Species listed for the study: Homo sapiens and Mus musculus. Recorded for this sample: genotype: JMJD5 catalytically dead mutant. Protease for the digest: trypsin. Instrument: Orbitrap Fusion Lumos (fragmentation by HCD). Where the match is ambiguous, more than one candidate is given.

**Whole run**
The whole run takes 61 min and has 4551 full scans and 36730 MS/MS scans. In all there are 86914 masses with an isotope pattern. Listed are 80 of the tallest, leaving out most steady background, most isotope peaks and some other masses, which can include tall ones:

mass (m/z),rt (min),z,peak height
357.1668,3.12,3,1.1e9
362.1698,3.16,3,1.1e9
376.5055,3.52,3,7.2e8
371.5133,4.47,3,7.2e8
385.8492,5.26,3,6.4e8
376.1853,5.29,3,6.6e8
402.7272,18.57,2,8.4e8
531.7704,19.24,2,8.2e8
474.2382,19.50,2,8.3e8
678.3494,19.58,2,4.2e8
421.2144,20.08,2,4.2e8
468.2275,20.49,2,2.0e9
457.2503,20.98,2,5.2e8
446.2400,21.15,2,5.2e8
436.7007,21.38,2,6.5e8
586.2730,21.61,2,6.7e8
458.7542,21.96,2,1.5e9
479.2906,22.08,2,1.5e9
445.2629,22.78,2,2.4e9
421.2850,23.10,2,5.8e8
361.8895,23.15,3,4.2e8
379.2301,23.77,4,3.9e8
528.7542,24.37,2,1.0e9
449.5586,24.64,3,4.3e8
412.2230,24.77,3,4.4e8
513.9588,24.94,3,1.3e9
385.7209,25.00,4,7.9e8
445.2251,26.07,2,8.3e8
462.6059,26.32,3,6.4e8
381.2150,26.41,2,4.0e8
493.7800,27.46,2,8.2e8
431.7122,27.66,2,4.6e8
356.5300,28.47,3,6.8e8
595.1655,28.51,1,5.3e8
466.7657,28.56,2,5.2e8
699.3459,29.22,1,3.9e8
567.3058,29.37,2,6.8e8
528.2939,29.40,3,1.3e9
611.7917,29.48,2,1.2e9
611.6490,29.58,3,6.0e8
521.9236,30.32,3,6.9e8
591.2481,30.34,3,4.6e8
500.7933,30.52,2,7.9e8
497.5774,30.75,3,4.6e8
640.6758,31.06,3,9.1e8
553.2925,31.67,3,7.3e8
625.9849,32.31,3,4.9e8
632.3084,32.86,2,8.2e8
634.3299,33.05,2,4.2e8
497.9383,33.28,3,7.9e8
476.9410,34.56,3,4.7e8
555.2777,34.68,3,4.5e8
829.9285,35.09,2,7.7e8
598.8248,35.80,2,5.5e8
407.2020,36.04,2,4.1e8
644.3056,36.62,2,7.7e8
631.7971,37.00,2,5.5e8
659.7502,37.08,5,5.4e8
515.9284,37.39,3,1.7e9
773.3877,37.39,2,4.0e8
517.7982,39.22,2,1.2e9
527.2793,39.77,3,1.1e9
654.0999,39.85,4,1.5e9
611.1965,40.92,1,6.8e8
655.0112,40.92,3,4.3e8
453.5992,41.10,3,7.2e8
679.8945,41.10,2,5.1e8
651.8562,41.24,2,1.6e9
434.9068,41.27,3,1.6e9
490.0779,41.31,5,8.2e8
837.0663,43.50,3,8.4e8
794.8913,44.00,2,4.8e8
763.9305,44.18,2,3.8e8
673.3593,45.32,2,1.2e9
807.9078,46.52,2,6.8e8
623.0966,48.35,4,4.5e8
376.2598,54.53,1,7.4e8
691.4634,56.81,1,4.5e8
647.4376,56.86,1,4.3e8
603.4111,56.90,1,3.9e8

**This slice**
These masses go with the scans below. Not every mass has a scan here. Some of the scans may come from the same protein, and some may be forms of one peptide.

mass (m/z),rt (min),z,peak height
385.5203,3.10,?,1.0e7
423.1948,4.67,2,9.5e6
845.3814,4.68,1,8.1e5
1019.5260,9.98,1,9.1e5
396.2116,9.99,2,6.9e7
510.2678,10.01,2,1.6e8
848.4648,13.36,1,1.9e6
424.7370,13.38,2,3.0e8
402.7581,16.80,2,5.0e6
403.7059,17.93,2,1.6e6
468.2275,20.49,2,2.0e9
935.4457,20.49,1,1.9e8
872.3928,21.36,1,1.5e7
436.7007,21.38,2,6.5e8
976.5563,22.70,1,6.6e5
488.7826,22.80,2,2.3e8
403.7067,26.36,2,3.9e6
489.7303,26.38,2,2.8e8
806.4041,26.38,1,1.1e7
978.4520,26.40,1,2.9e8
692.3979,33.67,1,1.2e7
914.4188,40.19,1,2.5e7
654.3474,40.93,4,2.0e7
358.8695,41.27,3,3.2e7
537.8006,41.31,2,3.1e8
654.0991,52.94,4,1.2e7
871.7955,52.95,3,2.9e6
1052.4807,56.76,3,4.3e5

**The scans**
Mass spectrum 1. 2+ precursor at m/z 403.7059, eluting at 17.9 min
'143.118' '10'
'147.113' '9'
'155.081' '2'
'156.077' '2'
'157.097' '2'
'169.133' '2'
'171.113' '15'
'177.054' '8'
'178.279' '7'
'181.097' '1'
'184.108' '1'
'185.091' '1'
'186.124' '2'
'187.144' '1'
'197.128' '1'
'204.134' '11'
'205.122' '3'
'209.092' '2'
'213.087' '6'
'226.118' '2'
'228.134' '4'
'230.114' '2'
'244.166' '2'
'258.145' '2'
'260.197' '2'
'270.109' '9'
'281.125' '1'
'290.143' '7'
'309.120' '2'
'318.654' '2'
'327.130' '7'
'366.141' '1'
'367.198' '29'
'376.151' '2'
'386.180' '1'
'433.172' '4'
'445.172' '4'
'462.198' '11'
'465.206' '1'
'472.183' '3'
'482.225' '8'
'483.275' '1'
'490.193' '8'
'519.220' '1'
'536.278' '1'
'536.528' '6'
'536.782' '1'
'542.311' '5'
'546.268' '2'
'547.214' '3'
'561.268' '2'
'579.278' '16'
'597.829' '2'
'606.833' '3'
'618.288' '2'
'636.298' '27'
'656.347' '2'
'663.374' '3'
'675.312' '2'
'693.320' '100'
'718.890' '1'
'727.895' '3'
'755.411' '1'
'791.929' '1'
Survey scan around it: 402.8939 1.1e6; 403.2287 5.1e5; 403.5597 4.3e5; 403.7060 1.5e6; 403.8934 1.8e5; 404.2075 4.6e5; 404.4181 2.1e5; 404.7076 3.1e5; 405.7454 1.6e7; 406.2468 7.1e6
Ions assigned:
ion	m/z
y1 +K	147.11
y2 +G	204.13
y3 +Y	367.20
y4 +D	482.23
y5 +P	579.28
y5²⁺	290.14
y6 +G	636.30
y6²⁺	318.65
y7 +G	693.32
b2 +LG	171.11
b3 +G	228.13
y2-H2O	186.12
y5-H2O	561.27
y6-H2O	618.29
y7-H2O	675.31
a2	143.12
int GP	155.08
int PD-CO	185.09
int PD	213.09
int GPD	270.11
int GGPD	327.13
int PDY	376.15
int GPDY	433.17
Peptide call: LGGPDYGK, 0.99

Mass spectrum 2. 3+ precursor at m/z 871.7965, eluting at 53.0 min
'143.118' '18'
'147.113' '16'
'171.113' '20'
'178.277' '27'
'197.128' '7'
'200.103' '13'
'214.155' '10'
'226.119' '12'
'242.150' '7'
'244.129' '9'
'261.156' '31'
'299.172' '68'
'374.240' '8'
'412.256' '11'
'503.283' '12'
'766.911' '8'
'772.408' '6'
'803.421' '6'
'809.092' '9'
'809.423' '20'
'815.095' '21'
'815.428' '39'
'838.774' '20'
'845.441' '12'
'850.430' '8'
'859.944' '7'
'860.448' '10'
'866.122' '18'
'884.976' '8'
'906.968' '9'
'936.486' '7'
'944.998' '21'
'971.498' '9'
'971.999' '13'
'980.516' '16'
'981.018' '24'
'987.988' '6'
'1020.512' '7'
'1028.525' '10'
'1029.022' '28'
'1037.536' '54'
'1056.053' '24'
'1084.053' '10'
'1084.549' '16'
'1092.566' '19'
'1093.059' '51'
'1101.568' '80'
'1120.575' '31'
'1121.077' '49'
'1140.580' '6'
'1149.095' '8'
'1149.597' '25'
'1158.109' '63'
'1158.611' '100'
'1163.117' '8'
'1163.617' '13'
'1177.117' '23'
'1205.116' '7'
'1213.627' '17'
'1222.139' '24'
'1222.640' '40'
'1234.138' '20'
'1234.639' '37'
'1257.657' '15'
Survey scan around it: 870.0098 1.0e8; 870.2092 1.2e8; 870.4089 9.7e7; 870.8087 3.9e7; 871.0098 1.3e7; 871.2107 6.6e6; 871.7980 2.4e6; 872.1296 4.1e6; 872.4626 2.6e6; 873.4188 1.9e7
Ions assigned:
ion	m/z
y1 +K	147.11
y2 +N	261.16
y3 +I	374.24
y4 +E	503.28
y7 +LND	845.44
y12²⁺	766.91
y14²⁺ +GE	859.94
y16²⁺ +GL	945.00
y17²⁺ +A	980.52
y18²⁺ +N	1037.54
y19²⁺ +Q	1101.57
y20²⁺ +I	1158.11
y20³⁺	772.41
y21²⁺ +Q	1222.14
y21³⁺	815.10
y22²⁺ +A	1257.66
y22³⁺	838.77
b2 +VA	171.11
b3 +Q	299.17
b4 +I	412.26
b16²⁺	884.98
b19²⁺ +LND	1056.05
b20²⁺ +E	1120.58
b21²⁺ +I	1177.12
b22²⁺ +N	1234.14
y2-NH3	244.13
y16-NH3²⁺	936.49
y17-NH3²⁺	972.00
y18-H2O²⁺	1028.53
y18-NH3²⁺	1029.02
y19-H2O²⁺	1092.57
y19-NH3²⁺	1093.06
y20-H2O²⁺	1149.10
y20-NH3²⁺	1149.60
y21-NH3²⁺	1213.63
a2	143.12
precursor-NH3³⁺	866.12
int AQ	200.10
int QI-CO	214.16
int QI	242.15
y21³⁺ iso1	815.43
y14²⁺ iso1	860.45
y17²⁺ iso1	981.02
b20²⁺ iso1	1121.08
y20²⁺ iso1	1158.61
y21²⁺ iso1	1222.64
b22²⁺ iso1	1234.64
Peptide call: VAQIQNAGLGEFRIRDLNDEINK, 0.99

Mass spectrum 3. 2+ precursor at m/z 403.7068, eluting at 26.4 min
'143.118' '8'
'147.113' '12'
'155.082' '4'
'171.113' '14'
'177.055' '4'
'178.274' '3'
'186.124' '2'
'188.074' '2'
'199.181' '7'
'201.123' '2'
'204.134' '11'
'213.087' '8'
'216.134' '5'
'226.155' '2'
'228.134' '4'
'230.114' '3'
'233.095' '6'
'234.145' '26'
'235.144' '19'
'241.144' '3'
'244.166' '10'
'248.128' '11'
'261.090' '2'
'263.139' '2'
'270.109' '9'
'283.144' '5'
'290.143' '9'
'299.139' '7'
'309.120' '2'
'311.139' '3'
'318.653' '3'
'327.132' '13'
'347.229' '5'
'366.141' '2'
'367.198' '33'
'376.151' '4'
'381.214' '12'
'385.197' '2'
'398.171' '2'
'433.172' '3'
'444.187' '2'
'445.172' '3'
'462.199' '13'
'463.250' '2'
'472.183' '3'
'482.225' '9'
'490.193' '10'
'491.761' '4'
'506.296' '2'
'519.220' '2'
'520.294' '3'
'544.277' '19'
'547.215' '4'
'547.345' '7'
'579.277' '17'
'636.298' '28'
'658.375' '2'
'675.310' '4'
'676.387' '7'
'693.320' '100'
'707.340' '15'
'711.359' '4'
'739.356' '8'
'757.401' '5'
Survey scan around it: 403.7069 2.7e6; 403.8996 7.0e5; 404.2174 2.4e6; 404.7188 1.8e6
The same precursor as scan 1, but 8 min later. Recurring here: scan 1's y2, y3, y4, y5, y5²⁺, y6, y6²⁺ and y7.
Ions assigned:
ion	m/z
y1 +K	147.11
y2 +G	204.13
y3 +Y	367.20
y4 +D	482.23
y5 +P	579.28
y5²⁺	290.14
y6 +G	636.30
y6²⁺	318.65
y7 +G	693.32
b2 +LG	171.11
b3 +G	228.13
y2-H2O	186.12
y7-H2O	675.31
a2	143.12
int GP	155.08
int PD	213.09
int GPD	270.11
int GGPD	327.13
int PDY	376.15
int GPDY	433.17
Peptide call: LGGPDYGK, 0.99

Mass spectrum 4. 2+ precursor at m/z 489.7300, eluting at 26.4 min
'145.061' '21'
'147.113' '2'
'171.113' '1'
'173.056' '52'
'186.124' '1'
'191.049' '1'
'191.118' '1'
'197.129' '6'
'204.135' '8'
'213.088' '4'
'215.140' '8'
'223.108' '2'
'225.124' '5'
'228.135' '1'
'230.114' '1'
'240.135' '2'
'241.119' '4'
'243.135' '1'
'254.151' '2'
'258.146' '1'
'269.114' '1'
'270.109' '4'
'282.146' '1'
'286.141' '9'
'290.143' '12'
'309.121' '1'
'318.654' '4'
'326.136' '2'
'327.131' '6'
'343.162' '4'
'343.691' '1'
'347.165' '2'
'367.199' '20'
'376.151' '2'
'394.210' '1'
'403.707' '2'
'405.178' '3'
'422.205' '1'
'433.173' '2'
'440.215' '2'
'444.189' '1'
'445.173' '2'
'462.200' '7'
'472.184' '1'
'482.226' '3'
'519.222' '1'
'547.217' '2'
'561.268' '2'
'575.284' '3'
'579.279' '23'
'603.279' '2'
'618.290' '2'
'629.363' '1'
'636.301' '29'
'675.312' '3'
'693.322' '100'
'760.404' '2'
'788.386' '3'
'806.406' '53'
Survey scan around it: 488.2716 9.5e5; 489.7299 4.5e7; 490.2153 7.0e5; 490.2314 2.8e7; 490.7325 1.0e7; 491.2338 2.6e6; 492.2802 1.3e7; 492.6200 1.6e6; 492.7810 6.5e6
Compared with scan 3, this peptide measures about 172.05 Da heavier. The two peak together, so the shorter may have broken off the longer in the ion source. Shared peaks include scan 3's y2, y3, y4, y5, y5²⁺, y6, y6²⁺ and y7. Shifted by that mass: scan 3's b2 to 343.16 (b3 here).
Ions assigned:
ion	m/z
y1 +K	147.11
y2 +G	204.14
y3 +Y	367.20
y4 +D	482.23
y5 +P	579.28
y5²⁺	290.14
y6 +G	636.30
y6²⁺	318.65
y7 +G	693.32
y7²⁺	347.17
y8 +L	806.41
y8²⁺	403.71
b1 +[Carbamyl]-E	173.06
b2 +L	286.14
b3 +G	343.16
y2-H2O	186.12
y5-H2O	561.27
y6-H2O	618.29
y7-H2O	675.31
a1	145.06
a2	258.15
int LG	171.11
int PD	213.09
int LGG	228.14
int GPD	270.11
int GGPD	327.13
int PDY	376.15
int GPDY	433.17
Peptide call: [Carbamyl]-ELGGPDYGK, 0.90

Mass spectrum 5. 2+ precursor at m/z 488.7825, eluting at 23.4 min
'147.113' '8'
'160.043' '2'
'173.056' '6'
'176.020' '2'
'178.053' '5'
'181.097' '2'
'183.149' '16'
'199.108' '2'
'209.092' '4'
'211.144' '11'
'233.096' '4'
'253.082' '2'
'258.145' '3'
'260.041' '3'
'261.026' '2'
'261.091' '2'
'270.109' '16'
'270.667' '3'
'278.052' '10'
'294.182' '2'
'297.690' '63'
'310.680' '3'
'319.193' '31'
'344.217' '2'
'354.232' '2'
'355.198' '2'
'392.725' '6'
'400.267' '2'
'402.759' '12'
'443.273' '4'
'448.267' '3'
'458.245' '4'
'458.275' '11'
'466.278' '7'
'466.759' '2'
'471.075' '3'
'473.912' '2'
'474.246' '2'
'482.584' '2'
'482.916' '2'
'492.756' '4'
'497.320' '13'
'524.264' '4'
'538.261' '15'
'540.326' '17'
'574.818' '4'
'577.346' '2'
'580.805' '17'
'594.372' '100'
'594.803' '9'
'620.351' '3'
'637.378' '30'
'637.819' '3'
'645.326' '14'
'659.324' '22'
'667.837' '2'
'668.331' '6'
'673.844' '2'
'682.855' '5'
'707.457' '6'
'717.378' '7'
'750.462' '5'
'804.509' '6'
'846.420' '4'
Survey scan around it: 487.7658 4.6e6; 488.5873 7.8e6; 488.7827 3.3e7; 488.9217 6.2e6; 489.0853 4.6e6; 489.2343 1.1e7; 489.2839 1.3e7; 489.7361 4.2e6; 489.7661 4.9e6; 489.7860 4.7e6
Ions assigned:
ion	m/z
y1 +K	147.11
y3 +PR	400.27
y4 +P	497.32
y5 +P	594.37
y5²⁺	297.69
y6 +L	707.46
y6²⁺	354.23
y7 +P	804.51
y7²⁺	402.76
b1 +[Carbamyl]-E	173.06
b2 +P	270.11
y5-NH3	577.35
a3	355.20
int PL-CO	183.15
int PL	211.14
int PPPR	448.27
Peptide call: [Carbamyl]-EPLPPPRK, 0.90

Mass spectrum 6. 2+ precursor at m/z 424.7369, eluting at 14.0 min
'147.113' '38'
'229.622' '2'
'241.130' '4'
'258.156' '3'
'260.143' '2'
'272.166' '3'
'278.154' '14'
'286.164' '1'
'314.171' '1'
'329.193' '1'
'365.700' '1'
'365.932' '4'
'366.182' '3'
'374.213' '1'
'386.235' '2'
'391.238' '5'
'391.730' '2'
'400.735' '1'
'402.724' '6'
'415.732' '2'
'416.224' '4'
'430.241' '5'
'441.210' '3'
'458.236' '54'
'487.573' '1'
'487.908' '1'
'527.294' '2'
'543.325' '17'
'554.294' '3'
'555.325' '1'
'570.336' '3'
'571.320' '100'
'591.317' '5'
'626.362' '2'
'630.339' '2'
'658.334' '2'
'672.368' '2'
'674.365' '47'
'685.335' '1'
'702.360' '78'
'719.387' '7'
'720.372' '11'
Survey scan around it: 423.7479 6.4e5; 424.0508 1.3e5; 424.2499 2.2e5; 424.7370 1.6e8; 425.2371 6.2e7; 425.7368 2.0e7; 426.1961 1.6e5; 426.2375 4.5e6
Ions assigned:
ion	m/z
y1 +K	147.11
y2 +M	278.15
y3 +L	391.24
y5 +AE	591.32
y6²⁺ +R	374.21
b2 +TR	258.16
b3 +A	329.19
b4 +E	458.24
b4²⁺	229.62
b5 +L	571.32
b5²⁺	286.16
b6 +M	702.36
y2-H2O	260.14
y6-NH3²⁺	365.70
b2-NH3	241.13
b4-NH3	441.21
b5-NH3	554.29
b6-NH3	685.34
a4	430.24
a5	543.33
a6	674.37
precursor-H2O²⁺	415.73
precursor-NH3²⁺	416.22
int AEL	314.17
Peptide call: TRAELMK, 0.99

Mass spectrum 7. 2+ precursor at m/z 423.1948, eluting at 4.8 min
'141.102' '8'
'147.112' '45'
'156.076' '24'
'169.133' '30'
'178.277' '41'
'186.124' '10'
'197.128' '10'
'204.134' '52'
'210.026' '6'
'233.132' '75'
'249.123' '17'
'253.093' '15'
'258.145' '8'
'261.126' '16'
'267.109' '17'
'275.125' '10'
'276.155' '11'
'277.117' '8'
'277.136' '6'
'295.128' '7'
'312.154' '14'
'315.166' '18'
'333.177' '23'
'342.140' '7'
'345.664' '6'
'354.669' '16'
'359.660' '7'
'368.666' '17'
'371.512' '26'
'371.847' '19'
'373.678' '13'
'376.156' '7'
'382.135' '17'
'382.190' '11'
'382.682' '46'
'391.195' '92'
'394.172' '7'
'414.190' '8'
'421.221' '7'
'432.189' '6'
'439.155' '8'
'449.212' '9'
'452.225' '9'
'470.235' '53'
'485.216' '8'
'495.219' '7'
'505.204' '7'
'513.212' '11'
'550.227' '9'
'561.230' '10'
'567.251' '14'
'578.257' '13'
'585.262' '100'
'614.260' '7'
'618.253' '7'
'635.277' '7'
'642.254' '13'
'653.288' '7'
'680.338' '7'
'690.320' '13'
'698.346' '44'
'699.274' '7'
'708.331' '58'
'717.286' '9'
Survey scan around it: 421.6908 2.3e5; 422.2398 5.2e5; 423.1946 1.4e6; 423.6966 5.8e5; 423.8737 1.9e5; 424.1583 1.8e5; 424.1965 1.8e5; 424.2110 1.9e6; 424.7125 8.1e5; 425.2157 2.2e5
Ions assigned:
ion	m/z
y1 +K	147.11
y2 +G	204.13
y3 +E	333.18
y4 +H	470.24
y5 +D	585.26
y6 +L	698.35
b2 +M[Oxidation]L	261.13
b3 +D	376.16
b4 +H	513.21
b5 +E	642.25
b6 +G	699.27
y2-H2O	186.12
y3-H2O	315.17
y4-H2O	452.23
y5-H2O	567.25
y6-H2O	680.34
b2-CH4SO	197.13
b3-CH4SO	312.15
b4-CH4SO	449.21
b5-CH4SO	578.26
b6-CH4SO	635.28
a2	233.13
a4	485.22
a5	614.26
precursor-CH4SO²⁺	391.20
precursor-H2O²⁺	414.19
int DH	253.09
int HE	267.11
int DHE	382.14
int DHEG	439.16
int LDHE	495.22
Peptide call: M[Oxidation]LDHEGK, 0.99

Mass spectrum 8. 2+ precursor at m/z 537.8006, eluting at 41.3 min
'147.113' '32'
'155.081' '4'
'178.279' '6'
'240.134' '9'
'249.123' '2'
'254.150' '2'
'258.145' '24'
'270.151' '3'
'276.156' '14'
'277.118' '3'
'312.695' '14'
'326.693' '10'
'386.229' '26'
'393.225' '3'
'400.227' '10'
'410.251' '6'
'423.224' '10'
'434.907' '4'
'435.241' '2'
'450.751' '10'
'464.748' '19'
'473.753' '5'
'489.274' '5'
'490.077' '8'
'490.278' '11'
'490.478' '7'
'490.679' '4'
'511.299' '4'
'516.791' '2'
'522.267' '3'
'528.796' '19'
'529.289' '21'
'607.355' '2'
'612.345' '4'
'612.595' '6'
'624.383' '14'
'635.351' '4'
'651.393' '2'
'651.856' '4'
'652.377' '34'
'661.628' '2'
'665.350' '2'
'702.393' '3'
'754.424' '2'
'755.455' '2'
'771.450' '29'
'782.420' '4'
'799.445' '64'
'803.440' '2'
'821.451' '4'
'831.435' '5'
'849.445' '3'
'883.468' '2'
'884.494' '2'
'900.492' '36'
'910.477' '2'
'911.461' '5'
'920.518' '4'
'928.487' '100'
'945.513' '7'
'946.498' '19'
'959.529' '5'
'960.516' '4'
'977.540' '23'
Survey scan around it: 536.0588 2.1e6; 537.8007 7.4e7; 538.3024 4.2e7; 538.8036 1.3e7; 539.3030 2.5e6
Ions assigned:
ion	m/z
y1 +K	147.11
y2 +E	276.16
y3 +F	423.22
y5 +EL	665.35
y6 +R	821.45
y7 +V	920.52
y8 +G	977.54
y8²⁺	489.27
b2 +PG	155.08
b3 +V	254.15
b4 +R	410.25
b5²⁺ +E	270.15
b6 +L	652.38
b6²⁺	326.69
b7 +F	799.45
b7²⁺	400.23
b8 +E	928.49
b8²⁺	464.75
y2-H2O	258.15
y6-H2O	803.44
y8-H2O	959.53
y8-NH3	960.52
b4-NH3	393.23
b5-NH3	522.27
b6-NH3	635.35
b7-NH3	782.42
b8-H2O	910.48
b8-NH3	911.46
a6	624.38
a7	771.45
a8	900.49
precursor-H2O²⁺	528.80
precursor-NH3²⁺	529.29
int FE-CO	249.12
int FE	277.12
Peptide call: PGVRELFEK, 0.99

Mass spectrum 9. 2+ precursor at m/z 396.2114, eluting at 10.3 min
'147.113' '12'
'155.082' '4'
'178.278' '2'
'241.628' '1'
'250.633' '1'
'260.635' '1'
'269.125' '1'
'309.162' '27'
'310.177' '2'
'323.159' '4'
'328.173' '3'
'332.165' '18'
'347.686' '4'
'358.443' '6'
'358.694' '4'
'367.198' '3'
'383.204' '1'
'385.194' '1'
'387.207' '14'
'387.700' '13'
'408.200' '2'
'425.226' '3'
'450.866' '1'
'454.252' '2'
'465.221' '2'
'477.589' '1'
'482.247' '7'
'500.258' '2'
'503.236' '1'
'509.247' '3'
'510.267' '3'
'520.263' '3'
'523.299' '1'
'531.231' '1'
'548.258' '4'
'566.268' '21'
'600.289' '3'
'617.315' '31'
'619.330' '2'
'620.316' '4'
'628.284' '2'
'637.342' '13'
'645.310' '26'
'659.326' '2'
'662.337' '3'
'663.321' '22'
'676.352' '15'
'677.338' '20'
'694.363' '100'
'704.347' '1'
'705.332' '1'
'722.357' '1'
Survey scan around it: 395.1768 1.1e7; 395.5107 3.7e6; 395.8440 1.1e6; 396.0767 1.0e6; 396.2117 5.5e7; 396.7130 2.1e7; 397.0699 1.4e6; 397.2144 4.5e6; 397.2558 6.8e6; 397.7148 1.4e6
Ions assigned:
ion	m/z
y1 +K	147.11
y2 +Y	310.18
y3 +G	367.20
y4 +R	523.30
y5 +N	637.34
y6 +G	694.36
y6²⁺	347.69
b2 +PG	155.08
b3 +N	269.13
b4 +R	425.23
b5 +G	482.25
b5²⁺	241.63
b6 +Y	645.31
b6²⁺	323.16
y5-NH3	620.32
y6-NH3	677.34
b4-NH3	408.20
b5-NH3	465.22
b6-NH3	628.28
a5	454.25
a6	617.32
precursor-H2O²⁺	387.21
precursor-NH3²⁺	387.70
int GNR	328.17
int GNRG	385.19
Peptide call: PGNRGYK, 0.99

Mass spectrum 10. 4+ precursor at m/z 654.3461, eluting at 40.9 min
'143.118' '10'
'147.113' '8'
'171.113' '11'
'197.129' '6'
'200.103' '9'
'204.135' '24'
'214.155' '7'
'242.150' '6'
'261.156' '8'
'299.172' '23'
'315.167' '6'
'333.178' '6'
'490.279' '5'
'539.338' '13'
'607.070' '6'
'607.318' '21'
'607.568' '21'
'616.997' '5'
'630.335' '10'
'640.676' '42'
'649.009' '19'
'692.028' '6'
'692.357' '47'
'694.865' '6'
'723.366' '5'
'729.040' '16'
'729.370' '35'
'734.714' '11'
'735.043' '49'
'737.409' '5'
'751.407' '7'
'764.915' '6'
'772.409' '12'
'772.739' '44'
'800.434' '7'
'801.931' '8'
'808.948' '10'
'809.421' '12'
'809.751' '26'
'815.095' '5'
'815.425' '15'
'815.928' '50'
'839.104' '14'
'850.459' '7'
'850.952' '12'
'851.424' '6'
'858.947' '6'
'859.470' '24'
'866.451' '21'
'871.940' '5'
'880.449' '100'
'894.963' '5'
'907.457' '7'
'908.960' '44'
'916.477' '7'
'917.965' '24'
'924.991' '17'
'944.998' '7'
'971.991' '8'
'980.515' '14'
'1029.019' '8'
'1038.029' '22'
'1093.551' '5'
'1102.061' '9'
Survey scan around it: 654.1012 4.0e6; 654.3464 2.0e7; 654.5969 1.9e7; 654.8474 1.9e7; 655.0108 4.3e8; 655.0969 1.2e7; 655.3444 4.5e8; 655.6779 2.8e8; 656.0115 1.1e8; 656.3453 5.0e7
Compared with scan 2, this peptide measures about 0.99 Da heavier. Shared peaks include scan 2's b2, b3, y1, y2, y16²⁺ and y17²⁺. Shifted by that mass, divided by the ion's charge: that scan's y18²⁺ to 1038.03, y19²⁺ to 1102.06, y20³⁺ to 772.74, y21³⁺ to 815.43, y22³⁺ to 839.10.
Ions assigned:
ion	m/z
y1 +K	147.11
y2 +N	261.16
y16²⁺	945.00
y16³⁺	630.34
y17²⁺ +A	980.52
y18²⁺ +N[Deamidated]	1038.03
y18³⁺	692.36
y19²⁺ +Q	1102.06
y19³⁺	735.04
y20³⁺ +I	772.74
y21³⁺ +Q	815.43
y22³⁺ +A	839.10
b2 +VA	171.11
b3 +Q	299.17
y18-H2O²⁺	1029.02
y19-NH3²⁺	1093.55
a2	143.12
int AGL	242.15
Peptide call: VAQIQN[Deamidated]AGLGEFRIRDLNDEINK, 0.85

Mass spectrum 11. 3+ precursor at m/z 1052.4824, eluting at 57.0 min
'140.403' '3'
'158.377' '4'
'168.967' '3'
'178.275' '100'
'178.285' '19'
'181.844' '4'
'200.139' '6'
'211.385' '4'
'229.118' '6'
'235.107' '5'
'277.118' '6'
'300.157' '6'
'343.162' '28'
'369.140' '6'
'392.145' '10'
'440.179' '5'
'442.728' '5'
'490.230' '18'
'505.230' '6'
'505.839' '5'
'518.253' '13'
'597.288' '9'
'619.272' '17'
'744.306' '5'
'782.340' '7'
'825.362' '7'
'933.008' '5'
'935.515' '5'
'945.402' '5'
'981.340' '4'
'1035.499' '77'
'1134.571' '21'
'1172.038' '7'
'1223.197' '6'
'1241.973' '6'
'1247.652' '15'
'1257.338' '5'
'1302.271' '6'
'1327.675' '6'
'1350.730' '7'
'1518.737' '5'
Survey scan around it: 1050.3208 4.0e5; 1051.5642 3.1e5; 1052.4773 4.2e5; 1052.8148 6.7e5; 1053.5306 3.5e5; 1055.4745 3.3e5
Ions assigned:
ion	m/z
y6	825.36
y8 +PL	1035.50
y8²⁺	518.25
y9 +V	1134.57
y10 +I	1247.65
b3 +[Carbamyl]-AID	343.16
b4 +F	490.23
b5 +E	619.27
b6 +Y	782.34
b7 +Y	945.40
a2	200.14
int ID	229.12
int FE	277.12
int DFE	392.15
int FEY	440.18
int IDFE	505.23
int PLEQE	597.29
Peptide call: [Carbamyl]-AIDFEYYGYLDEDDGVIVPLEQEYEK, 0.40

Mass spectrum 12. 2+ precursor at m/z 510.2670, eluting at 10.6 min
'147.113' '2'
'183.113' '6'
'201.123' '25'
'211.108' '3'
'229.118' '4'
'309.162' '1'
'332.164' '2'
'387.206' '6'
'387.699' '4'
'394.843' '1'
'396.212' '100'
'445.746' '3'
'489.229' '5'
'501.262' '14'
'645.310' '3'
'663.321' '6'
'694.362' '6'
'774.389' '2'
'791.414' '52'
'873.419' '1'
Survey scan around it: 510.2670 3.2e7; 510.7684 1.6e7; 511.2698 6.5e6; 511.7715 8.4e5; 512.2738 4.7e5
Against scan 9, the neutral mass is about 228.11 Da heavier. The two peak together, so the shorter may have broken off the longer in the ion source. The peaks in common include that scan's y1 and y6. Moved by the same mass: that scan's b6 to 873.42 (b8 here).
Ions assigned:
ion	m/z
y1 +K	147.11
y6	694.36
y7 +P	791.41
y7²⁺	396.21
y8²⁺ +V	445.75
b2 +EV	229.12
b8	873.42
y7-NH3	774.39
y7-NH3²⁺	387.70
b2-H2O	211.11
a2	201.12
precursor-H2O²⁺	501.26
int PGNRGY	645.31
Peptide call: EVPGNRGYK, 0.99

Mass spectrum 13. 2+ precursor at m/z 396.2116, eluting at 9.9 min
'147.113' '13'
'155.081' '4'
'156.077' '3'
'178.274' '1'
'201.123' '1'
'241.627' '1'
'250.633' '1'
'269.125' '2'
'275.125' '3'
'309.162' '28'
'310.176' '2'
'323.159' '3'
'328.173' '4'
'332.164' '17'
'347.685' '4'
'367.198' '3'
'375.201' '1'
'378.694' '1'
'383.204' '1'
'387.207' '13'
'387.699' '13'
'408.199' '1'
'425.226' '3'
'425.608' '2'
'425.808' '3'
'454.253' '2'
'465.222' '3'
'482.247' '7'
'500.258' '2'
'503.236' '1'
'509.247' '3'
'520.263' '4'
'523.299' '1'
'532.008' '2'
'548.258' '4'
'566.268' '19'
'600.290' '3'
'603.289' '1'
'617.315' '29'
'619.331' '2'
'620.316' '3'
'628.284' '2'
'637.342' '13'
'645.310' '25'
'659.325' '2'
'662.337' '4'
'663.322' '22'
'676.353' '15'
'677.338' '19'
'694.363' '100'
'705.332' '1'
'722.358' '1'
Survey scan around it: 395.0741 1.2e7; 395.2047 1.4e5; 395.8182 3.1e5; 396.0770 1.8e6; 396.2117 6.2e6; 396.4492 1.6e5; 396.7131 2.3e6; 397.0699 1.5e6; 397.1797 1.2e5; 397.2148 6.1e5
Same precursor as scan 9 and at about the same time. The peaks in common include scan 9's b6²⁺, y1, y2, y3, y4, y5, y6 and y6²⁺.
Ions assigned:
ion	m/z
y1 +K	147.11
y2 +Y	310.18
y3 +G	367.20
y4 +R	523.30
y5 +N	637.34
y6 +G	694.36
y6²⁺	347.69
b2 +PG	155.08
b3 +N	269.13
b4 +R	425.23
b5 +G	482.25
b5²⁺	241.63
b6 +Y	645.31
b6²⁺	323.16
y5-NH3	620.32
y6-NH3	677.34
b4-NH3	408.20
b5-NH3	465.22
b6-NH3	628.28
a5	454.25
a6	617.32
precursor-H2O²⁺	387.21
precursor-NH3²⁺	387.70
int GNR	328.17
Peptide call: PGNRGYK, 0.99

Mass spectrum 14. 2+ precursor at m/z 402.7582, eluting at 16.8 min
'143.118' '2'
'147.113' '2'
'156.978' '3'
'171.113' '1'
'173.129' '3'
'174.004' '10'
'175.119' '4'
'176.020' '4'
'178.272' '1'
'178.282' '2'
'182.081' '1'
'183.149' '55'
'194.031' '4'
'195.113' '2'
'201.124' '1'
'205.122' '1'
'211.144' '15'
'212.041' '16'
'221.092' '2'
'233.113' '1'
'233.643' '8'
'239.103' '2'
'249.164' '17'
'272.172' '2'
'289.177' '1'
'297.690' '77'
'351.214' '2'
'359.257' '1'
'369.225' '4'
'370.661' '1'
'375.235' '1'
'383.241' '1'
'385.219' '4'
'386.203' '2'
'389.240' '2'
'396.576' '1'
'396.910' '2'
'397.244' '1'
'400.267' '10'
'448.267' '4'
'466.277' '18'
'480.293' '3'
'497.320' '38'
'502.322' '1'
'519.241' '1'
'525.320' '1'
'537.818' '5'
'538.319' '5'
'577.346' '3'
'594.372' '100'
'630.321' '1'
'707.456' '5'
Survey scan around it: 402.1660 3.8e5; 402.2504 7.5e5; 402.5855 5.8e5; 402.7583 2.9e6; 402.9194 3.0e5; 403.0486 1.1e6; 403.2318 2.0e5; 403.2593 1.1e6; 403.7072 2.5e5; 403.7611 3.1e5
Relative to scan 5, the neutral mass is about 172.05 Da lighter. Shared peaks include that scan's y1, y3, y4, y5, y5²⁺ and y6.
Ions assigned:
ion	m/z
y1 +K	147.11
y3 +PR	400.27
y4 +P	497.32
y4²⁺	249.16
y5 +P	594.37
y5²⁺	297.69
y6 +L	707.46
b2 +PL	211.14
y3-NH3	383.24
y4-NH3	480.29
y5-NH3	577.35
y5-NH3²⁺	289.18
a2	183.15
int PP	195.11
int PPR	351.21
int PPPR	448.27
Peptide call: PLPPPRK, 0.98

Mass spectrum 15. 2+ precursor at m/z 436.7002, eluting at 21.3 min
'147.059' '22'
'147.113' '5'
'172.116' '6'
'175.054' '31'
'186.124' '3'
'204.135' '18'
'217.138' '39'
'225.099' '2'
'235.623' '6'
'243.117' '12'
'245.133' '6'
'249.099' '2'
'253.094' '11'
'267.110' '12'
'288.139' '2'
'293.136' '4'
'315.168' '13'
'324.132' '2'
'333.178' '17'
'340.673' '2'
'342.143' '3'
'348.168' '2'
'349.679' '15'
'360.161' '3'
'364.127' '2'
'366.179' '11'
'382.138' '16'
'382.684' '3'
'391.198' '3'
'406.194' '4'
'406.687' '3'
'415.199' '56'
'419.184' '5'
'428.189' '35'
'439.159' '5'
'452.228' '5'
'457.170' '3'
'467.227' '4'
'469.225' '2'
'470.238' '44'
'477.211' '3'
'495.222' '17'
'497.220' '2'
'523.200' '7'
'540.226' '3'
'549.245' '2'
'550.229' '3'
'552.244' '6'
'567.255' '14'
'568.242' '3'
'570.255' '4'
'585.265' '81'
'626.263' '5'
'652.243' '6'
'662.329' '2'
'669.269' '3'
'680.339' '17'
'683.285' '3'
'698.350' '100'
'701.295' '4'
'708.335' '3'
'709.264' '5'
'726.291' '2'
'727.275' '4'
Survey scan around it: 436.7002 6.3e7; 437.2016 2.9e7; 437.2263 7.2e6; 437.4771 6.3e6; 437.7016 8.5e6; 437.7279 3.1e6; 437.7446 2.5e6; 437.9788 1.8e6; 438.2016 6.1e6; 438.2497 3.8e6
Against scan 7, the neutral mass is about 27.01 Da heavier. The peaks in common include that scan's y1, y2, y3, y4, y5 and y6. Shifted by that mass: scan 7's b2 to 288.14, b4 to 540.23, b5 to 669.27, b6 to 726.29.
Ions assigned:
ion	m/z
y1 +K	147.11
y2 +G	204.14
y3 +E	333.18
y4 +H	470.24
y4²⁺	235.62
y5 +D	585.27
y5²⁺	293.14
y6 +L	698.35
y6²⁺	349.68
b1 +[Carbamyl]-M	175.05
b2 +L	288.14
b4 +DH	540.23
b5 +E	669.27
b6 +G	726.29
y2-H2O	186.12
y3-H2O	315.17
y4-H2O	452.23
y5-H2O	567.26
y5-NH3	568.24
y6-H2O	680.34
y6-H2O²⁺	340.67
a1	147.06
precursor-NH3²⁺	428.19
int DH-CO	225.10
int HE-H2O	249.10
int DH	253.09
int HE	267.11
int HEG	324.13
int DHE-H2O	364.13
int LDH	366.18
int DHE	382.14
int DHEG	439.16
int LDHE	495.22
Peptide call: [Carbamyl]-MLDHEGK, 0.90

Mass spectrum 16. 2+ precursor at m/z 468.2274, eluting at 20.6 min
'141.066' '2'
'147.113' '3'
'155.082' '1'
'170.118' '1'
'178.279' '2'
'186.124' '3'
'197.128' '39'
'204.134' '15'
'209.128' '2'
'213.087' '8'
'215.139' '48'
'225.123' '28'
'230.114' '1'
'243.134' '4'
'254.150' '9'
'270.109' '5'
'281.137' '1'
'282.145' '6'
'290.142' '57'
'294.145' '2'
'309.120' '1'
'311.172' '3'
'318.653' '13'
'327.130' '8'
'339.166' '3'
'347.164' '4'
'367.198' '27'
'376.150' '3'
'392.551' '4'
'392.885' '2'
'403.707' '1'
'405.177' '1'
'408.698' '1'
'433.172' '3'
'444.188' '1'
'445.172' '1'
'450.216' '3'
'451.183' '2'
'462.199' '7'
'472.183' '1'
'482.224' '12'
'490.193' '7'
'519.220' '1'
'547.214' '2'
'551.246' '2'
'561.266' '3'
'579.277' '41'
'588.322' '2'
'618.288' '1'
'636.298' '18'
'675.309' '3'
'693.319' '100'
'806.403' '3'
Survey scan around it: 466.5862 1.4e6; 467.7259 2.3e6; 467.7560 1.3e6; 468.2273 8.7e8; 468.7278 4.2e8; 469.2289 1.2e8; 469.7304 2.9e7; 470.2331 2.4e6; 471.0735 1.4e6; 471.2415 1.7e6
Against scan 4, the neutral mass is about 43.01 Da lighter. Shared peaks include that scan's y5, y5²⁺, y6, y6²⁺, y7, y7²⁺, y8 and y8²⁺. Shifted by that mass: scan 4's b2 to 243.13.
Ions assigned:
ion	m/z
y1 +K	147.11
y2 +G	204.13
y3 +Y	367.20
y4 +D	482.22
y5 +P	579.28
y5²⁺	290.14
y6 +G	636.30
y6²⁺	318.65
y7 +G	693.32
y7²⁺	347.16
y8 +L	806.40
y8²⁺	403.71
b2 +EL	243.13
y2-H2O	186.12
y5-H2O	561.27
y5-H2O²⁺	281.14
y6-H2O	618.29
y7-H2O	675.31
b2-H2O	225.12
b3-H2O	282.15
b4-H2O	339.17
b6-H2O	551.25
a2	215.14
int GP	155.08
int PD	213.09
int GPD	270.11
int GGPD	327.13
int PDY	376.15
int GPDY	433.17
Peptide call: ELGGPDYGK, 0.99

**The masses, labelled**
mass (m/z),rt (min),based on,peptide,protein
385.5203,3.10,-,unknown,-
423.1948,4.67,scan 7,M[Oxidation]LDHEGK,ISY1
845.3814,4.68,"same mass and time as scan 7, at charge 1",M[Oxidation]LDHEGK,ISY1
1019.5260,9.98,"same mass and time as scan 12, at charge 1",EVPGNRGYK,ISY1
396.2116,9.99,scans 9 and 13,PGNRGYK,ISY1
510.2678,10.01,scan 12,EVPGNRGYK,ISY1
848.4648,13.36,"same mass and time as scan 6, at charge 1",TRAELMK,ISY1
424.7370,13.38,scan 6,TRAELMK,ISY1
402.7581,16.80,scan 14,PLPPPRK,ISY1
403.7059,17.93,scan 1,LGGPDYGK,ISY1
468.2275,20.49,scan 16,ELGGPDYGK,ISY1
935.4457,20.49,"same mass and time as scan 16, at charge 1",ELGGPDYGK,ISY1
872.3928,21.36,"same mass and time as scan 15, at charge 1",[Carbamyl]-MLDHEGK,ISY1
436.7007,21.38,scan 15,[Carbamyl]-MLDHEGK,ISY1
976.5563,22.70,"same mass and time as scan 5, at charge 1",[Carbamyl]-EPLPPPRK,ISY1
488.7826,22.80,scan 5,[Carbamyl]-EPLPPPRK,ISY1
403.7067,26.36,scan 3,LGGPDYGK,ISY1
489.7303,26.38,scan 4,[Carbamyl]-ELGGPDYGK,ISY1
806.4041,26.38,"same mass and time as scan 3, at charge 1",LGGPDYGK,ISY1
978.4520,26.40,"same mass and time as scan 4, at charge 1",[Carbamyl]-ELGGPDYGK,ISY1
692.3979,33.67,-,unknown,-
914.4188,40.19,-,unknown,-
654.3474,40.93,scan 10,VAQIQN[Deamidated]AGLGEFRIRDLNDEINK,ISY1
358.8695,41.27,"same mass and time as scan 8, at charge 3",PGVRELFEK,ISY1
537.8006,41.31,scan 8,PGVRELFEK,ISY1
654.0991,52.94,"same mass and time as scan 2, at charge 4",VAQIQNAGLGEFRIRDLNDEINK,ISY1
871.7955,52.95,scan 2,VAQIQNAGLGEFRIRDLNDEINK,ISY1
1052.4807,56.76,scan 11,[Carbamyl]-AIDFEYYGYLDEDDGVIVPLEQEYEK (only a guess),"ISY1, if the peptide is right"

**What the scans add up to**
- Scans 1, 2, 3, 4, 5, 6, 7, 8, 9, 10, 12, 13, 14, 15 and 16: 10 peptides of Pre-mRNA-splicing factor ISY1 homolog (ISY1, Q9ULR0). These scans cover residues 57-79, 93-101, 106-121 and 130-153 of its 285 residues. Scan 11 may belong here too.